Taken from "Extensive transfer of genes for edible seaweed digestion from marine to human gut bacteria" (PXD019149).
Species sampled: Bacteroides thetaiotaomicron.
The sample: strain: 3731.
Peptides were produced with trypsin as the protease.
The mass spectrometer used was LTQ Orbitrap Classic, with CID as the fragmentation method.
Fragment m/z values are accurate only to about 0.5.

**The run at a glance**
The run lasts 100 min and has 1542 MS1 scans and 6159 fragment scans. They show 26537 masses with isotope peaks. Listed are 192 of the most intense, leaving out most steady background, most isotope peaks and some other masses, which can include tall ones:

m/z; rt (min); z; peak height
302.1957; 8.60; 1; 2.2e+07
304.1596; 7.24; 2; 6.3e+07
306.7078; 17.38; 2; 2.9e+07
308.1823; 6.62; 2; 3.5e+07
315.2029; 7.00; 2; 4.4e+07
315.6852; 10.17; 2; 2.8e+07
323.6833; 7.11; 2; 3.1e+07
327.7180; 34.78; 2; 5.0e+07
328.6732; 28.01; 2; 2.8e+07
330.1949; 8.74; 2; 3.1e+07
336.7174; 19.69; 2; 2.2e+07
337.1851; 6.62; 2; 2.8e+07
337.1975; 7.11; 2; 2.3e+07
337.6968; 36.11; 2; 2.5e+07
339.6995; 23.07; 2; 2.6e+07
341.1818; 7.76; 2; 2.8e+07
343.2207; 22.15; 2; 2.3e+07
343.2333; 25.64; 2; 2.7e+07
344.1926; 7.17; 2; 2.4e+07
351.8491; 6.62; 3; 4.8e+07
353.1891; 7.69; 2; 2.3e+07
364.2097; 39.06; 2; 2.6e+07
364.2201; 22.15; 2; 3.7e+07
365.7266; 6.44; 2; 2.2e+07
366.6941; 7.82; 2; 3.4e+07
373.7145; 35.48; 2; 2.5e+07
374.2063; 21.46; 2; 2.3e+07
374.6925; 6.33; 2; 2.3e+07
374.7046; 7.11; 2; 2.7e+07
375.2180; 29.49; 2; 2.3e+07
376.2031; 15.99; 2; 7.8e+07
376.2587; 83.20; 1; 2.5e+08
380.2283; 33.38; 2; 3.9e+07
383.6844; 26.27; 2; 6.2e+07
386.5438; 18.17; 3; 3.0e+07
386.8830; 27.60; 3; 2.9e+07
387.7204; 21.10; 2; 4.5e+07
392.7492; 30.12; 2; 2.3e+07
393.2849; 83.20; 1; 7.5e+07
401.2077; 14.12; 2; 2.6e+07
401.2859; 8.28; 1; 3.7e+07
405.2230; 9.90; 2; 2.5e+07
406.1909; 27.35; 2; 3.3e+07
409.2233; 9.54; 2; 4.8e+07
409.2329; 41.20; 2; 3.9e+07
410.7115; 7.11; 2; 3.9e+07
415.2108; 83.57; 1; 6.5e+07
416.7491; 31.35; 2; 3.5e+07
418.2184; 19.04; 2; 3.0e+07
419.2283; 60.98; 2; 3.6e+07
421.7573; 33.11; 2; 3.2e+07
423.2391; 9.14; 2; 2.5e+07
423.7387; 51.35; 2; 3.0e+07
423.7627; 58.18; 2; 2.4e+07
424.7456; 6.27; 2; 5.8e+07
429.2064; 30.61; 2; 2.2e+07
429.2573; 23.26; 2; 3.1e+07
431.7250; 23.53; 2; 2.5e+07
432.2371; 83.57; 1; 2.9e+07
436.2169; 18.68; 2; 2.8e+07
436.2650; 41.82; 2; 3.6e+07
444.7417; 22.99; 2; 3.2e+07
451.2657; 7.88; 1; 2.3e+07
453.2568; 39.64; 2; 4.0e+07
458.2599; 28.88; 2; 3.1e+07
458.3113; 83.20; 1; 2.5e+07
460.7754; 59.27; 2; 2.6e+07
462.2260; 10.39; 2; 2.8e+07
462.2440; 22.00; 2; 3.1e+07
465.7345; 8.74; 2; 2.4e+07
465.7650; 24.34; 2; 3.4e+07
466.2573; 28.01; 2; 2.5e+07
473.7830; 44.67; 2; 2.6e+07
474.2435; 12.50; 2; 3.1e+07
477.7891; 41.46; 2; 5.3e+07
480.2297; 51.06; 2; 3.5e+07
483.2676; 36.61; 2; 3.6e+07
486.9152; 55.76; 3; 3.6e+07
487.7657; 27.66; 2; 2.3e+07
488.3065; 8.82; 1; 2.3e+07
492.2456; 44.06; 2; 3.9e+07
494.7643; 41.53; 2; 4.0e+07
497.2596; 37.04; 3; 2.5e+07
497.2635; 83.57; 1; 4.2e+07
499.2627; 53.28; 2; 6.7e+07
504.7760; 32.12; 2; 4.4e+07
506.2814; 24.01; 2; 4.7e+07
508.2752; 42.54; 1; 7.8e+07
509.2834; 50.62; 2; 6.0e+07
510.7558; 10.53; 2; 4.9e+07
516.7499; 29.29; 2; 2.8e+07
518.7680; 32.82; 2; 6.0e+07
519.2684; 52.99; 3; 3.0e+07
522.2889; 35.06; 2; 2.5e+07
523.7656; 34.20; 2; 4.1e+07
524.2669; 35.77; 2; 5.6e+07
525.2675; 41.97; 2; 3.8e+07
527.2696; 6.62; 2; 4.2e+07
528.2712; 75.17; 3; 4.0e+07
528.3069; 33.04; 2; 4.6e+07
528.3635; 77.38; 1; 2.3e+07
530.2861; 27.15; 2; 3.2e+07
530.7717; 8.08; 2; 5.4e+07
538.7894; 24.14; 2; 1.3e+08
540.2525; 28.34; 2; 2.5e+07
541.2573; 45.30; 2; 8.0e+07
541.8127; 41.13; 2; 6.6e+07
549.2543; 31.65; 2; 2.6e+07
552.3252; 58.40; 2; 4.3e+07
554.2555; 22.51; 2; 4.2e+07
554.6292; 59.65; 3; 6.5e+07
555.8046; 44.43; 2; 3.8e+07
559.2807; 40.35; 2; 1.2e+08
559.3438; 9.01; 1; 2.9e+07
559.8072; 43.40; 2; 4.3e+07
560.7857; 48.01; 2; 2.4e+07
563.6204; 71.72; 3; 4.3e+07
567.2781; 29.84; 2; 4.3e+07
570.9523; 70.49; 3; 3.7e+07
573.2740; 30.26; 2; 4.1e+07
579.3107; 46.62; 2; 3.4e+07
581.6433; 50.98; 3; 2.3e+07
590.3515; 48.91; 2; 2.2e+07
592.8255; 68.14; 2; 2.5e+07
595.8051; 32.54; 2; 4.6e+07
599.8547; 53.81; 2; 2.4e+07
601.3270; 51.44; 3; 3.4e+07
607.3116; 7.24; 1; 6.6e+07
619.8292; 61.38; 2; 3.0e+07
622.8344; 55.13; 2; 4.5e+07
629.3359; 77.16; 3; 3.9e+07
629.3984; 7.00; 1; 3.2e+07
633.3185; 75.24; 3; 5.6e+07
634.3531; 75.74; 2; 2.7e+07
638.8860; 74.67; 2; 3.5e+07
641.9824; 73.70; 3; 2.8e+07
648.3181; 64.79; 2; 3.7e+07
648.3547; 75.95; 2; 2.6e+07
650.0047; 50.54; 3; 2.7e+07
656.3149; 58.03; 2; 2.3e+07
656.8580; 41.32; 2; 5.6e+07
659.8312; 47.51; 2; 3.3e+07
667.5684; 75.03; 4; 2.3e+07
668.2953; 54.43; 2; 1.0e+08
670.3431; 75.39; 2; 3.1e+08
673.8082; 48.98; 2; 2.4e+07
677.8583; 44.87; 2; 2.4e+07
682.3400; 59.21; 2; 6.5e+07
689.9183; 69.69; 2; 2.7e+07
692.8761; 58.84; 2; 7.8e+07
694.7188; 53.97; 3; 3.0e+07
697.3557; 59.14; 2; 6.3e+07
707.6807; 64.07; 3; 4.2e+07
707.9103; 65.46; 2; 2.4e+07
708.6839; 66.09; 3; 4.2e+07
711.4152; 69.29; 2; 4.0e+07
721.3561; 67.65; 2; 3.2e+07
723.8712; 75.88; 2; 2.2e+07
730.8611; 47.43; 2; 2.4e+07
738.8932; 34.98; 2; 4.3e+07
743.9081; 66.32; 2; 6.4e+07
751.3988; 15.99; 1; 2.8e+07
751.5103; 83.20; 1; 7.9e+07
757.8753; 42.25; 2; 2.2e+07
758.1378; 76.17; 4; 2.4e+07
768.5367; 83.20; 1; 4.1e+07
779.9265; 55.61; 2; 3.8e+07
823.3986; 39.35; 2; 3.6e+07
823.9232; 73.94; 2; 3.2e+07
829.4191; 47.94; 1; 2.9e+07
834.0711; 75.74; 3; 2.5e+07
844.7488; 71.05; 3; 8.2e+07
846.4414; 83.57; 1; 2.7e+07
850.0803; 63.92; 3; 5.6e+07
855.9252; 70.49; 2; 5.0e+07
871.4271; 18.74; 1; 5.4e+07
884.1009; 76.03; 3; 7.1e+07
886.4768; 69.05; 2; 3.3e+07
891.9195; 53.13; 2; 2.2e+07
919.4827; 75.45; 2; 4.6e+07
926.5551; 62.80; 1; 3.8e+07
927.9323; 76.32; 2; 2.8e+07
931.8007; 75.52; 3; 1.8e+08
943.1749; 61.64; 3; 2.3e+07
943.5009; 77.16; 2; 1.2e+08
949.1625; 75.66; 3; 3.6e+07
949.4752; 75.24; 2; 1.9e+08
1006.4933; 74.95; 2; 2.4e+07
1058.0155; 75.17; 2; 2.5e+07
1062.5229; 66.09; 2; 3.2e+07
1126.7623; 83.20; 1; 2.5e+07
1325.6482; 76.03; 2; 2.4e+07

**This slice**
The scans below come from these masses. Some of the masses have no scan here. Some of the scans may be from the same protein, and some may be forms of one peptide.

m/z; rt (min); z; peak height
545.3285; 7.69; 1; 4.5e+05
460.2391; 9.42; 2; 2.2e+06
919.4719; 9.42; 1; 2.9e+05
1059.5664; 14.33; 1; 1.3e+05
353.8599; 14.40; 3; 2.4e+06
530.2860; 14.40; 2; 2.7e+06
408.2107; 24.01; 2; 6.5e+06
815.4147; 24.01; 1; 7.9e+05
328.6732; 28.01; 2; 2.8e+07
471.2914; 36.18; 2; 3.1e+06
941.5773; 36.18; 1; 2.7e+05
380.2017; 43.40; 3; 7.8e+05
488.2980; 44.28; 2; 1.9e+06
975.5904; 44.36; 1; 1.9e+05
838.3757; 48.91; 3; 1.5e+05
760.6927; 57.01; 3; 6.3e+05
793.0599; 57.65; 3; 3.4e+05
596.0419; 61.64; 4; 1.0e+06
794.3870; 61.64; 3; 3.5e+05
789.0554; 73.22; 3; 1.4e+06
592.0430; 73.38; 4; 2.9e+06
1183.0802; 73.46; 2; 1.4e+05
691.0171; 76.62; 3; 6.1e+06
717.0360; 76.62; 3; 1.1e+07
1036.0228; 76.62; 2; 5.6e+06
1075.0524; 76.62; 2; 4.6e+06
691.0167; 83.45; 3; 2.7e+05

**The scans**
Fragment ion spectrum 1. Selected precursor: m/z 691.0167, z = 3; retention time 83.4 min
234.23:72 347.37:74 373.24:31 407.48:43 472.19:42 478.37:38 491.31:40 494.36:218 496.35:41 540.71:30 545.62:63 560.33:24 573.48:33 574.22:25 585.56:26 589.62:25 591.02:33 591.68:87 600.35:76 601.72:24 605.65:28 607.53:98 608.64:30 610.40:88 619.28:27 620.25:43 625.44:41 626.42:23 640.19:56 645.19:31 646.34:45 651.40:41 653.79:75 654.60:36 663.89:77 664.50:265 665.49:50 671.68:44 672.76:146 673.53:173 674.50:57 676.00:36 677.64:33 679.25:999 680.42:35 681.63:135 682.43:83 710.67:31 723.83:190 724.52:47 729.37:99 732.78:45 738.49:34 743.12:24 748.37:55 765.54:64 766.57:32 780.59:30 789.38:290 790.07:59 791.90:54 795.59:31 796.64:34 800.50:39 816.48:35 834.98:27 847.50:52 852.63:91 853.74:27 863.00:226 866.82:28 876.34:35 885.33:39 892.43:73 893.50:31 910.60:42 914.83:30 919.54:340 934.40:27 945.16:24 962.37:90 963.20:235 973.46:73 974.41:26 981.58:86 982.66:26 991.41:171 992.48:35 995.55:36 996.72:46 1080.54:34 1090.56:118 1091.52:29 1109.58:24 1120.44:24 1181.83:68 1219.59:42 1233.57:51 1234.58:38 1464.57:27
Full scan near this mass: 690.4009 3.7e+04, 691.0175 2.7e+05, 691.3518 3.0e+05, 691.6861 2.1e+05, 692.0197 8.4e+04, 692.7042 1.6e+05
Annotated peaks:
y2 234.23
y3 347.37
b3 373.24
b4 472.19
y9++ 491.31
y4 494.36
b6 600.35
y5 607.53
y5 iso1 608.64
b11++ 610.40
y6 664.50
y6 iso1 665.49
b14-H2O++ 723.83
b7 729.37
y7 765.54
y7 iso1 766.57
b15++ 789.38
y15++ 800.50
y8 852.63
y8 iso1 853.74
b16++ 863.00
b8 892.43
b8 iso1 893.50
b17++ 919.54
b18++ 963.20
b9-H2O 973.46
b9-H2O iso1 974.41
y9 981.58
y9 iso1 982.66
b9 991.41
b9 iso1 992.48
b10 1090.56
b10 iso1 1091.52
b11 1219.59
Candidate peptides:
1. WDAVGAEYVVESTGLFLSK - 99%

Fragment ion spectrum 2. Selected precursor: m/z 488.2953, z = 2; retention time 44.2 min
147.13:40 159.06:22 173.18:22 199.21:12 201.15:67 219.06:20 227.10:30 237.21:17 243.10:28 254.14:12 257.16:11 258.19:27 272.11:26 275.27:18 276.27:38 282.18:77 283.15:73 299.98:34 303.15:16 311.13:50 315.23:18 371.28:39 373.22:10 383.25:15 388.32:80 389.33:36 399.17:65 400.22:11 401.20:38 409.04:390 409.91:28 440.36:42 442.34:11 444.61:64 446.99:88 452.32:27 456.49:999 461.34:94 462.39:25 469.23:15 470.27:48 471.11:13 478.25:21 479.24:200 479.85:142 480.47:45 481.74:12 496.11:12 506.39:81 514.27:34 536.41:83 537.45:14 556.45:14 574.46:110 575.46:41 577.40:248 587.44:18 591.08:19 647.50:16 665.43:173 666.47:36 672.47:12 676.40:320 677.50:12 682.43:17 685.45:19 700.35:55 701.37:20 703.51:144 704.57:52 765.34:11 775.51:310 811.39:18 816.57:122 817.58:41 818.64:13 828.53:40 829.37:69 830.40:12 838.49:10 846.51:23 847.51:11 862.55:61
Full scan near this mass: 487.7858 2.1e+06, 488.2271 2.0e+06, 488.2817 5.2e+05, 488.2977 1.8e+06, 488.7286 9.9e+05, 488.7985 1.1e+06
Annotated peaks:
y1 147.13
a2 173.18
b2 201.15
b3-H2O 282.18
a4 371.28
y7++ 388.32
b5-H2O 452.32
b5 470.27
b5 iso1 471.11
precursor-H2O++ 479.24
y4 506.39
y5 577.40
y6 676.40
y6 iso1 677.50
y7 775.51
y8 862.55
Candidate peptides:
1. ISVVAPYVK - 99%

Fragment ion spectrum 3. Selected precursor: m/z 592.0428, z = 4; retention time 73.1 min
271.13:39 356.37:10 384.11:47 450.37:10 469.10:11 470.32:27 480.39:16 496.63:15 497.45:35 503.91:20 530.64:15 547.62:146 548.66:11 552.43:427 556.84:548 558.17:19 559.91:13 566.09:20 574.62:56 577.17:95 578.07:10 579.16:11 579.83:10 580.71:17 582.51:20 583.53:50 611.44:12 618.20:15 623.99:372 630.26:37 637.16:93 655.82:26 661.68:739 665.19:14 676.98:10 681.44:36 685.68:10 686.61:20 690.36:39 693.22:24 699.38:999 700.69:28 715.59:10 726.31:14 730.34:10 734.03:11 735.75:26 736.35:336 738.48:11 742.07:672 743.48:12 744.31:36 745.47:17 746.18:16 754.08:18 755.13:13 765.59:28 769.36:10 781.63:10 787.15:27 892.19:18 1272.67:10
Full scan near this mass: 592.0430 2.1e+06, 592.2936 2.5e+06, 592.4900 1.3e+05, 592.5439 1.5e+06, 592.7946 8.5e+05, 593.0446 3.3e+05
Annotated peaks:
b3 271.13
b4 384.11
y4 470.32
b5 497.45
y13+++ 503.91
b10++ or y14+++ 547.62
y5 583.53
y16+++ 623.99
y11++ 637.16
y17+++ 661.68
y12++ 686.61
y18+++ 699.38
y19+++ 742.07
y20+++ 765.59
Candidate peptides:
1. AAQLLNDMHVPFEMNALSAHR - 99%

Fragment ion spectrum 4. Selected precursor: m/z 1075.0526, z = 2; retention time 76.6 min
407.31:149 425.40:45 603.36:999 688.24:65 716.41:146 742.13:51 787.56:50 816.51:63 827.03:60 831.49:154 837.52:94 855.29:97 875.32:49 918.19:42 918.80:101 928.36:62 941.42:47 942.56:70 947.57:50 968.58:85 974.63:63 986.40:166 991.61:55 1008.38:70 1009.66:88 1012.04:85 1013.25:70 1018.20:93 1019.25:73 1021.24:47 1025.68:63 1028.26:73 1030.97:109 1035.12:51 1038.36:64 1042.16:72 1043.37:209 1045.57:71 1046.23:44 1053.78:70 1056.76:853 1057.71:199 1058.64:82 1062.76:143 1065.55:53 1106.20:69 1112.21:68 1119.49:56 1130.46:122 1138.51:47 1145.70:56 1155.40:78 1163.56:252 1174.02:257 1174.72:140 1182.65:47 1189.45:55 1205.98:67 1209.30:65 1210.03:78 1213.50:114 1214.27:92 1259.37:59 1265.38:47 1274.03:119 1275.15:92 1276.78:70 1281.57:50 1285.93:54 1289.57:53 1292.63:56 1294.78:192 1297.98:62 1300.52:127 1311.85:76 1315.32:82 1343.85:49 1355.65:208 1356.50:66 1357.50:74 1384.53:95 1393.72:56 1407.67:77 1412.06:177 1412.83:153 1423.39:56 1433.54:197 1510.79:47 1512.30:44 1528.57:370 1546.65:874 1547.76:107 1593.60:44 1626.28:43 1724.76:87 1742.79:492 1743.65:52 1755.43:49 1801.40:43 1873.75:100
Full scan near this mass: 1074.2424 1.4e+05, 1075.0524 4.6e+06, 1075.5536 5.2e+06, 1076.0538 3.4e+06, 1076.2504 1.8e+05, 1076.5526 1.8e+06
Annotated peaks:
y3 407.31
y5 603.36
y6 716.41
y7 831.49
b8-H2O 837.52
b8 855.29
b9-H2O 968.58
b9 986.40
y19++ 1009.66
b10 1043.37
b11 1130.46
y11 1163.56
b12-H2O 1213.50
y12 1294.78
b13-H2O 1300.52
y13 1407.67
b14 1433.54
b15-H2O 1528.57
b15 1546.65
b15 iso1 1547.76
b17-H2O 1724.76
b17 1742.79
b17 iso1 1743.65
b18 1873.75
Candidate peptides:
1. MTPIVSIIMGSTSDLPVMEK - 99%

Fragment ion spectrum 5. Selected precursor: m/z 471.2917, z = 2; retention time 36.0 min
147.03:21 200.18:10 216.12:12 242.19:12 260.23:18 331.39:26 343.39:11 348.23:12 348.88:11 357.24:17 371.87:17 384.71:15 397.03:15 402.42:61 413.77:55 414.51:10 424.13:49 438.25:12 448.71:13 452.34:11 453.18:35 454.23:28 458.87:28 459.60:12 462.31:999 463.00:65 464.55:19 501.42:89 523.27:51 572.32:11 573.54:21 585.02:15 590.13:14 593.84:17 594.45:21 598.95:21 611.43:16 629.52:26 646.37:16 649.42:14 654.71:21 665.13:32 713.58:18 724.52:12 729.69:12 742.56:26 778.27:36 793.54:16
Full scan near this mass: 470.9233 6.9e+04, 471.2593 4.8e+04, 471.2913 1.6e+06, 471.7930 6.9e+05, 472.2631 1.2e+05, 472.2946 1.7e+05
Annotated peaks:
y1 147.03
y3 331.39
y4 402.42
precursor-H2O++ 462.31
y5 501.42
b5-NH3 523.27
b6-NH3 594.45
y6 629.52
y7 742.56
Candidate peptides:
1. QALQVAALK - 99%

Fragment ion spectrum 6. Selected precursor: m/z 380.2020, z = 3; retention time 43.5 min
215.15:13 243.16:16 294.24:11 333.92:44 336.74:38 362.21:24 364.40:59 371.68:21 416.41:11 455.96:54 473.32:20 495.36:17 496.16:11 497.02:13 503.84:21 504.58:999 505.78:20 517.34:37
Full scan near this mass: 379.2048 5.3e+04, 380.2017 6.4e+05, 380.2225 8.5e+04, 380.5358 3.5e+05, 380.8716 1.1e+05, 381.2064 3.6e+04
Annotated peaks:
y6++ 333.92
y9+++ 336.74
b6++ 362.21
y8++ 455.96
y9++ 504.58
Candidate peptides:
1. MPDELHGIVK - 99%

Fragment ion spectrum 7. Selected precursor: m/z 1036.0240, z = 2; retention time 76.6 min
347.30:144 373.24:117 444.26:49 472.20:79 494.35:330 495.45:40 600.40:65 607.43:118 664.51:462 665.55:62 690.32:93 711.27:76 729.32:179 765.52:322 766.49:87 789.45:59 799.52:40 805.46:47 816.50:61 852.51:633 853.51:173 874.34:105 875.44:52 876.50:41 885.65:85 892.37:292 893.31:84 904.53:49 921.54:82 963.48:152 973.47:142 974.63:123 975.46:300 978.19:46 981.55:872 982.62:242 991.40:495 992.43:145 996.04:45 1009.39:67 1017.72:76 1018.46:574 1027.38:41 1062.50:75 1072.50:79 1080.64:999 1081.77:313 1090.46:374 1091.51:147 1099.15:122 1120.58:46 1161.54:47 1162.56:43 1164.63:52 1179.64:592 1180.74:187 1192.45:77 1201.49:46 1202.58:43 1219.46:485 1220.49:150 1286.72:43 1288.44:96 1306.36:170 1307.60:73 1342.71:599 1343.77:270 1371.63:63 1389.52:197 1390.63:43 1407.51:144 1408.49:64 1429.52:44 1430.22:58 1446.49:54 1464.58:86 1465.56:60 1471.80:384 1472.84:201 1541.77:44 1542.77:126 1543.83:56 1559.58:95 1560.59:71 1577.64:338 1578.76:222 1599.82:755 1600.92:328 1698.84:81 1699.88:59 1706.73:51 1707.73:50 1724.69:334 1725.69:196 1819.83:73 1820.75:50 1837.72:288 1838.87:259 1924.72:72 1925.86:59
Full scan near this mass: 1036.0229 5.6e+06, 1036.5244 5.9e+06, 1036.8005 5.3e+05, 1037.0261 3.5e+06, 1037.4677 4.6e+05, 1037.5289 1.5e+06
Same neutral mass as scan 1, at another charge, but 7 min earlier. The peaks in common include scan 1's b11, y3, y4, y5, y6, y7, y8 and y9.
Annotated peaks:
y3 347.30
b3 373.24
a4 444.26
b4 472.20
y4 494.35
y4 iso1 495.45
b6 600.40
y5 607.43
y6 664.51
y6 iso1 665.55
b7-H2O 711.27
b7 729.32
y7 765.52
y7 iso1 766.49
y8 852.51
y8 iso1 853.51
b8-H2O 874.34
b8-H2O iso1 875.44
y17++ 885.65
b8 892.37
b8 iso1 893.31
y9-H2O or a9 963.48
b9-H2O 973.47
y9 981.55
y9 iso1 982.62
b9 991.40
b9 iso1 992.43
b10-H2O 1072.50
y10 1080.64
y10 iso1 1081.77
b10 1090.46
b10 iso1 1091.51
y11-H2O 1161.54
y11 1179.64
y11 iso1 1180.74
b11-H2O 1201.49
b11-H2O iso1 1202.58
b11 1219.46
b11 iso1 1220.49
y12 1342.71
y12 iso1 1343.77
b13-H2O 1389.52
b13 1407.51
b13 iso1 1408.49
b14 1464.58
b14 iso1 1465.56
y13 1471.80
y13 iso1 1472.84
y14 1542.77
y14 iso1 1543.83
b15 1577.64
b15 iso1 1578.76
y15 1599.82
y15 iso1 1600.92
y16 1698.84
y16 iso1 1699.88
b16-H2O 1706.73
b16-H2O iso1 1707.73
b16 1724.69
b16 iso1 1725.69
b17-H2O 1819.83
b17-H2O iso1 1820.75
Candidate peptides:
1. WDAVGAEYVVESTGLFLSK - 99%

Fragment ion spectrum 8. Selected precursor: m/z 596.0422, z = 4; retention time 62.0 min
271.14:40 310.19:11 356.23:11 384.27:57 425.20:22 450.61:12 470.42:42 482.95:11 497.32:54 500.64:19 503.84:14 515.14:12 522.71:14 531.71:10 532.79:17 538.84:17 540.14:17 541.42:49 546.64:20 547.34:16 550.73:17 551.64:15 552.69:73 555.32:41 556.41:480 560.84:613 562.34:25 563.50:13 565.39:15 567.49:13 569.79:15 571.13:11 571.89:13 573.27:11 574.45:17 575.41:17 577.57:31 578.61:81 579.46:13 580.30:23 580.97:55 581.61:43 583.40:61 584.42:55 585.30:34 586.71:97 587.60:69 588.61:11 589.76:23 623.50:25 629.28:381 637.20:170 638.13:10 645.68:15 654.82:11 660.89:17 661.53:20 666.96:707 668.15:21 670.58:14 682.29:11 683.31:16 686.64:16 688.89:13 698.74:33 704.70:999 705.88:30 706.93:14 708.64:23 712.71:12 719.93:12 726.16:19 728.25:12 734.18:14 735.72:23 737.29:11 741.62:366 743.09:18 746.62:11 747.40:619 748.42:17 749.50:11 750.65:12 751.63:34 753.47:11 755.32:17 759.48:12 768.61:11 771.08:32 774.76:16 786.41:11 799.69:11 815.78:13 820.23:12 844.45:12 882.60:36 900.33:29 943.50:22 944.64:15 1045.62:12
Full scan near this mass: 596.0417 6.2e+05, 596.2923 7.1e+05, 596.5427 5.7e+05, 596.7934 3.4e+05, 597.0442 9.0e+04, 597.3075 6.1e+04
Relative to scan 3, this peptide measures about 16.00 Da heavier. The peaks in common include that scan's b3, b4, b5, y4, y5 and y11++. Moved by the same mass, divided by the ion's charge: that scan's y16+++ to 629.28, y17+++ to 666.96, y18+++ to 704.70, y19+++ to 747.40.
Annotated peaks:
b3 271.14
b4 384.27
y4 470.42
b5 497.32
b10++ 555.32
y5 583.40
y16+++ 629.28
y11++ 637.20
y17+++ 666.96
y18+++ 704.70
y19+++ 747.40
Candidate peptides:
1. AAQLLNDM[Oxidation]HVPFEMNALSAHR - 98%

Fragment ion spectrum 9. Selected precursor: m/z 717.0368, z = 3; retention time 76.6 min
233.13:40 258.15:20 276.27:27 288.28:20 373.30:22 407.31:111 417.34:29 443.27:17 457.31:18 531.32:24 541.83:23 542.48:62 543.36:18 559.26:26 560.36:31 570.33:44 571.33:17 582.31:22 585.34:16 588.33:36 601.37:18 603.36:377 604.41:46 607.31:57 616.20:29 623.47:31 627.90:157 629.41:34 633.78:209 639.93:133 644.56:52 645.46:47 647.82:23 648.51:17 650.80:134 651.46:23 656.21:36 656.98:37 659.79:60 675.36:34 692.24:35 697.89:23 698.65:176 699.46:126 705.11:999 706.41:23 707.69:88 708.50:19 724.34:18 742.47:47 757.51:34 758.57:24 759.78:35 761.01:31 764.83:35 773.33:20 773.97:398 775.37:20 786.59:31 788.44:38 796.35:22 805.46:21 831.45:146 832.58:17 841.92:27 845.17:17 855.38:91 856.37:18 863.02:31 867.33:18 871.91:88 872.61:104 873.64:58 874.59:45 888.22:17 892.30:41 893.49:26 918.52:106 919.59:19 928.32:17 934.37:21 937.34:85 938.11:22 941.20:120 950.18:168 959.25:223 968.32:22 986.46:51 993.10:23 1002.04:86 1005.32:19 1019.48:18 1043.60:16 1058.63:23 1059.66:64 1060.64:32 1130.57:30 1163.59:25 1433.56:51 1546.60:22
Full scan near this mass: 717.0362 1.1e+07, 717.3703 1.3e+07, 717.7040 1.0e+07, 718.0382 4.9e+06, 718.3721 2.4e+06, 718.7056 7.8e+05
The same neutral mass as scan 4, at another charge and at about the same time. The peaks in common include scan 4's b10, b11, y3, y5, y7 and y11.
Annotated peaks:
b2 233.13
y2 276.27
y3 407.31
b4 443.27
b5 542.48
b5 iso1 543.36
y11++ 582.31
y5 603.36
y5 iso1 604.41
b12-H2O++ 607.31
b6 629.41
y12++ 647.82
b13-H2O++ 650.80
b7 742.47
b15++ 773.97
y7 831.45
y7 iso1 832.58
b17-H2O++ 863.02
b17++ 871.91
y8 918.52
y8 iso1 919.59
b18++ 937.34
y18-H2O++ 950.18
y18++ 959.25
b19++ 1002.04
b10 1043.60
b11 1130.57
y11 1163.59
Candidate peptides:
1. MTPIVSIIMGSTSDLPVMEK - 99%

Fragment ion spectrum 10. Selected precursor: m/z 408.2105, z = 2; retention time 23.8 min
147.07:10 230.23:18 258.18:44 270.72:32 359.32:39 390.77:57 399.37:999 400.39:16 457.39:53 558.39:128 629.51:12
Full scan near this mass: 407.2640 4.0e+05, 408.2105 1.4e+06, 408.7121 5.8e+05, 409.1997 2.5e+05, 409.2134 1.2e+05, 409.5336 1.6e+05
Annotated peaks:
a2 230.23
b2 258.18
y5-H2O++ 270.72
b3 359.32
precursor-H2O++ 399.37
y4 457.39
y5 558.39
Candidate peptides:
1. WATPNAR - 95%

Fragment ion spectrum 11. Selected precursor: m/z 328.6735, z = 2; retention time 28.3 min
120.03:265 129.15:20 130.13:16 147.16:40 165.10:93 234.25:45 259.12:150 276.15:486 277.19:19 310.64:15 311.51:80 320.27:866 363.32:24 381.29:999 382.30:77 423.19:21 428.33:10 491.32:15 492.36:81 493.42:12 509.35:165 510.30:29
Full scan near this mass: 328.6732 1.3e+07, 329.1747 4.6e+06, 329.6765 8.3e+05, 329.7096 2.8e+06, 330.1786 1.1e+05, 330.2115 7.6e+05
Annotated peaks: nothing assigned
Candidate peptides: no peptide assigned

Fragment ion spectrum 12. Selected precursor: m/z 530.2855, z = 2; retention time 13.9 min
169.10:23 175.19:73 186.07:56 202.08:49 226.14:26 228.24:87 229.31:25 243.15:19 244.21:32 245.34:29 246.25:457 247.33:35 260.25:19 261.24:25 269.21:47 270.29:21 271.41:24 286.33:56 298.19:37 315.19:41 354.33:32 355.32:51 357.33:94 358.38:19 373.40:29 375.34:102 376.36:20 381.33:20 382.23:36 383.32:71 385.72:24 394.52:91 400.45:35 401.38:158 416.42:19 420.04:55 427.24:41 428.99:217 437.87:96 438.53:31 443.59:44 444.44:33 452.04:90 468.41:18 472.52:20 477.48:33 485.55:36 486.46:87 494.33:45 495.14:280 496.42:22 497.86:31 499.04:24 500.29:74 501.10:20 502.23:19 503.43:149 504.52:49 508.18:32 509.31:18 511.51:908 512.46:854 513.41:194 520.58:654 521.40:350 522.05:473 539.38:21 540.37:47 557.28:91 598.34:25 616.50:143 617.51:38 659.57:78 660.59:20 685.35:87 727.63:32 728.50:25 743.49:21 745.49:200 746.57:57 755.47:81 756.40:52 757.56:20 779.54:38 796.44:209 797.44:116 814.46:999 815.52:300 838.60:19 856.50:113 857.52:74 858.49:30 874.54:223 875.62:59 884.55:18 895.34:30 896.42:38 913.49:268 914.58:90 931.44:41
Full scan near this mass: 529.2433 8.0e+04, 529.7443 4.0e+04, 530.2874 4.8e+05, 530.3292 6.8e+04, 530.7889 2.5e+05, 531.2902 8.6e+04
Annotated peaks:
b2-NH3 169.10
b2 186.07
y2-H2O 228.24
y2 246.25
b3-NH3 298.19
b3 315.19
y3-H2O 357.33
y3-H2O iso1 358.38
y3 375.34
y3 iso1 376.36
b4-NH3 427.24
y7-H2O++ 428.99
y7++ 437.87
y8++ 495.14
y4 503.43
y4 iso1 504.52
b5-H2O 539.38
b5-NH3 540.37
b5 557.28
y5 616.50
y5 iso1 617.51
b6 685.35
y6 745.49
y6 iso1 746.57
b7-H2O 796.44
b7 814.46
b7 iso1 815.52
y7-H2O 856.50
y7 874.54
y7 iso1 875.62
b8-NH3 896.42
b8 913.49
b8 iso1 914.58
Candidate peptides:
1. ANEELKEVK - 99%

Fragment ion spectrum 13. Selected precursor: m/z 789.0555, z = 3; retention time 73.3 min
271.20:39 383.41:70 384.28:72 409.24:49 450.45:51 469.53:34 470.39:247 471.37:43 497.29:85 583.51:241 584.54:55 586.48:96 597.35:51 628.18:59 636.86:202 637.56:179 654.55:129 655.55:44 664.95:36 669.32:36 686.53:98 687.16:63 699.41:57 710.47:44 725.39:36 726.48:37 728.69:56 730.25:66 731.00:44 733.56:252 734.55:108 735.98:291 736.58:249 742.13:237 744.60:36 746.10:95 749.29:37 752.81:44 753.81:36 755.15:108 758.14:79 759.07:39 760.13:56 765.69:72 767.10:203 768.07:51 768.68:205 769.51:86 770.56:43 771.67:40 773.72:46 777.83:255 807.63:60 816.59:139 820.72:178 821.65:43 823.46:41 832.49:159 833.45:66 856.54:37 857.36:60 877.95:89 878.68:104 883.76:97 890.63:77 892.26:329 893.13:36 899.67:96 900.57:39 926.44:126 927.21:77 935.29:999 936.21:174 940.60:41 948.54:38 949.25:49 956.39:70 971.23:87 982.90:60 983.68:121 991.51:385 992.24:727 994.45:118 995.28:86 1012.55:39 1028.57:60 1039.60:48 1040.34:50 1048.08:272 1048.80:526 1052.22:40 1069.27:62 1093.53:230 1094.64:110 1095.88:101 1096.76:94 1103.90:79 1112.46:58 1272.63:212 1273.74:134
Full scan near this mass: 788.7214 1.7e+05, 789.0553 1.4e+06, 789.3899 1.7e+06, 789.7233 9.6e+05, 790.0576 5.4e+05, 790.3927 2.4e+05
Same neutral mass as scan 3, at another charge and at about the same time. The peaks in common include that scan's b3, b4, b5, y4, y5, y11++, y12++ and y19+++.
Annotated peaks:
b3 271.20
y3 383.41
b4 384.28
y4 470.39
y4 iso1 471.37
b5 497.29
y5 583.51
y5 iso1 584.54
y11++ 636.86
y6 654.55
y6 iso1 655.55
y12++ 686.53
b7 726.48
y19+++ 742.13
y13++ 755.15
y7 768.68
y7 iso1 769.51
y14++ 820.72
b15++ 856.54
y15++ 877.95
b16++ 892.26
y8 899.67
y8 iso1 900.57
y16++ 935.29
y17++ 991.51
b9 994.45
b9 iso1 995.28
y9 1028.57
y18++ 1048.08
b10 1093.53
b10 iso1 1094.64
y11 1272.63
y11 iso1 1273.74
Candidate peptides:
1. AAQLLNDMHVPFEMNALSAHR - 99%

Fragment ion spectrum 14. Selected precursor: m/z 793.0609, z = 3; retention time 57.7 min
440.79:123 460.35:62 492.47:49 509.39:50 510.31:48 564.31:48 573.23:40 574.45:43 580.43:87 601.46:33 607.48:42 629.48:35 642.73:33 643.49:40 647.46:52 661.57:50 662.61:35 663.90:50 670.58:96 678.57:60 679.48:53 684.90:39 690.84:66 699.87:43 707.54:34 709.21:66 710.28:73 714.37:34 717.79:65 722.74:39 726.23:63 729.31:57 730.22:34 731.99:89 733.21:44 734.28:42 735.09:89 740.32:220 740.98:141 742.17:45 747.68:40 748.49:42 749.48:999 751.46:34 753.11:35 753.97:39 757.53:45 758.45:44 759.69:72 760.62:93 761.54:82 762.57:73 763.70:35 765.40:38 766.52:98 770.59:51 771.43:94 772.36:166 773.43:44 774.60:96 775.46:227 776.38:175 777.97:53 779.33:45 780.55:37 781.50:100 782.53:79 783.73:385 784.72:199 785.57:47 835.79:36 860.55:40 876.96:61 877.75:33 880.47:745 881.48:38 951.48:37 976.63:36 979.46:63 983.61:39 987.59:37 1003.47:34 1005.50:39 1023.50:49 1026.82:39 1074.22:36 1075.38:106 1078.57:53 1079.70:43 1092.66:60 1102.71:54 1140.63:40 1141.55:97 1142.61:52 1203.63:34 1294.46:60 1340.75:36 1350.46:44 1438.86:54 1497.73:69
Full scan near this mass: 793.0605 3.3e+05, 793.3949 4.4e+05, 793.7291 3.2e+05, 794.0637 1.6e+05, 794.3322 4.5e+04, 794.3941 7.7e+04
Annotated peaks:
y8++ 440.79
y6 726.23
b13-H2O++ 740.32
b13++ 749.48
y7 783.73
y7 iso1 784.72
y8 880.47
y8 iso1 881.48
y9 979.46
y10 1092.66
b13 1497.73
Candidate peptides:
1. HLQTYVNNLN[Deamidated]SLVPGTEYEGK - 70%
2. HLQTYVNN[Deamidated]LNSLVPGTEYEGK - 15%
3. HLQTYVN[Deamidated]NLNSLVPGTEYEGK - 10%

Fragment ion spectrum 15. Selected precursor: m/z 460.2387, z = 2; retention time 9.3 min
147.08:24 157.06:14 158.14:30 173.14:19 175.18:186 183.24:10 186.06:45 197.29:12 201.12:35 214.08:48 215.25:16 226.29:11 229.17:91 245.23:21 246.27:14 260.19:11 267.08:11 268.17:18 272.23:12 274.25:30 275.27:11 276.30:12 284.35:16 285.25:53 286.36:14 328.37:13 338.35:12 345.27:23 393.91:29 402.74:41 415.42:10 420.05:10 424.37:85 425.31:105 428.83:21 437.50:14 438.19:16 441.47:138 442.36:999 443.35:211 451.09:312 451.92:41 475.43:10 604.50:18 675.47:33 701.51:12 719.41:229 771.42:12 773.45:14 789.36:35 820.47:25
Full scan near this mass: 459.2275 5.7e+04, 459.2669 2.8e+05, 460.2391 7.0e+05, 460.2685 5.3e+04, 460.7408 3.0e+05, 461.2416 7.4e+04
Annotated peaks:
y1 147.08
y4-H2O++ 229.17
b2 245.23
y7-H2O++ 393.91
y7++ 402.74
precursor-H2O++ 451.09
y6 675.47
Candidate peptides:
1. DEAESLKK - 85%
2. VTSDEQIK - 10%

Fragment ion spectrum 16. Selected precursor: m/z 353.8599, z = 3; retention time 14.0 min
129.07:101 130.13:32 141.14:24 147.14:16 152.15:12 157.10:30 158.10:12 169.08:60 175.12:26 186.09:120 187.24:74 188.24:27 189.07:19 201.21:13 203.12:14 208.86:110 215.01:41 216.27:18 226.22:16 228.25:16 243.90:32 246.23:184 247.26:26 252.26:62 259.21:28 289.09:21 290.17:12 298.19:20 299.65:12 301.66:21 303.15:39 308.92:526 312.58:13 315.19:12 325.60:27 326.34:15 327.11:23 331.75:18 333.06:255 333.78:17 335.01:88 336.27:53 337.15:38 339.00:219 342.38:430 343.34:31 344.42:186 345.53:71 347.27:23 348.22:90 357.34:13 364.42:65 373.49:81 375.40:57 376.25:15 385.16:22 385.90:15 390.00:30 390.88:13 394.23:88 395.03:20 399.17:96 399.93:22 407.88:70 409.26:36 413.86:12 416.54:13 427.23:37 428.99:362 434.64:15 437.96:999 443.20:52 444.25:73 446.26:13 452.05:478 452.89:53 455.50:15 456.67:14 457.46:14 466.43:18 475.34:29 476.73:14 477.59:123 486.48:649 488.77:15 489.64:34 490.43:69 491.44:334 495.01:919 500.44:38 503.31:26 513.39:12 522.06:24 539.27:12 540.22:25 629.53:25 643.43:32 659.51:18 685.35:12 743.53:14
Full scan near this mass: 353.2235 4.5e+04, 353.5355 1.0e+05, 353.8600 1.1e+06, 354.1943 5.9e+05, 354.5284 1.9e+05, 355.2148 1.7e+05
The same neutral mass as scan 12, at another charge and at about the same time. The peaks in common include that scan's b2, y2, y3, y4, y7++ and y8++.
Annotated peaks:
y1-H2O 129.07
b2 186.09
y2 246.23
y4++ 252.26
y5++ 308.92
precursor-H2O+++ 348.22
y6++ 373.49
y3 375.40
y3 iso1 376.25
b7-H2O++ or b7-NH3++ 399.17
y7++ 437.96
b4 444.25
y8++ 495.01
y4 503.31
Candidate peptides:
1. ANEELKEVK - 99%

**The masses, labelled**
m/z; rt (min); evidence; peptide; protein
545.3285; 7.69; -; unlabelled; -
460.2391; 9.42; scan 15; DEAESLKK; rplL
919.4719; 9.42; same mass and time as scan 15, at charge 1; DEAESLKK; rplL
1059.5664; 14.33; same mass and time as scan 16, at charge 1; ANEELKEVK; purE
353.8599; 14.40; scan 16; ANEELKEVK; purE
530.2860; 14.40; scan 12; ANEELKEVK; purE
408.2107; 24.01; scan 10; WATPNAR; DUF4177 domain-containing protein (A0A6A2JU51)
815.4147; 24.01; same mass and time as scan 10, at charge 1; WATPNAR; DUF4177 domain-containing protein (A0A6A2JU51)
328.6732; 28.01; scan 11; unlabelled; -
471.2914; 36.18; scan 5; QALQVAALK; pyrI
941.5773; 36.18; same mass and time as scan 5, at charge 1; QALQVAALK; pyrI
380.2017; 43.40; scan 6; MPDELHGIVK; pyrI
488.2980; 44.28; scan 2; ISVVAPYVK; pyrI
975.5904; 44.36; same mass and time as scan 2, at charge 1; ISVVAPYVK; pyrI
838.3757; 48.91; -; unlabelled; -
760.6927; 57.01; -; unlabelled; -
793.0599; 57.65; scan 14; HLQTYVNNLN[Deamidated]SLVPGTEYEGK (site uncertain); sodB
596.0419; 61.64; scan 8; AAQLLNDM[Oxidation]HVPFEMNALSAHR; purE
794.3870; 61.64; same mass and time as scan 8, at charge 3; AAQLLNDM[Oxidation]HVPFEMNALSAHR; purE
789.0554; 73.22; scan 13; AAQLLNDMHVPFEMNALSAHR; purE
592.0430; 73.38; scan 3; AAQLLNDMHVPFEMNALSAHR; purE
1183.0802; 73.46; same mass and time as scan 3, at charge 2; AAQLLNDMHVPFEMNALSAHR; purE
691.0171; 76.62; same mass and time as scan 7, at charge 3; WDAVGAEYVVESTGLFLSK; gapA
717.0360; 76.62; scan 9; MTPIVSIIMGSTSDLPVMEK; purE
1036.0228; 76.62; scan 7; WDAVGAEYVVESTGLFLSK; gapA
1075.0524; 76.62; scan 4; MTPIVSIIMGSTSDLPVMEK; purE
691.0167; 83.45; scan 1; WDAVGAEYVVESTGLFLSK; gapA

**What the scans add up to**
- Scans 2, 5 and 6: 3 peptides of Aspartate carbamoyltransferase regulatory chain (pyrI, Q8A9S4). These scans cover residues 6-14, 75-83 and 100-109 of its 153 residues.
- Scans 3, 4, 8, 9, 12, 13 and 16: 3 peptides of N5-carboxyaminoimidazole ribonucleotide mutase (purE, A0A679HST8). These scans cover residues 3-43 and 157-165 of its 171 residues.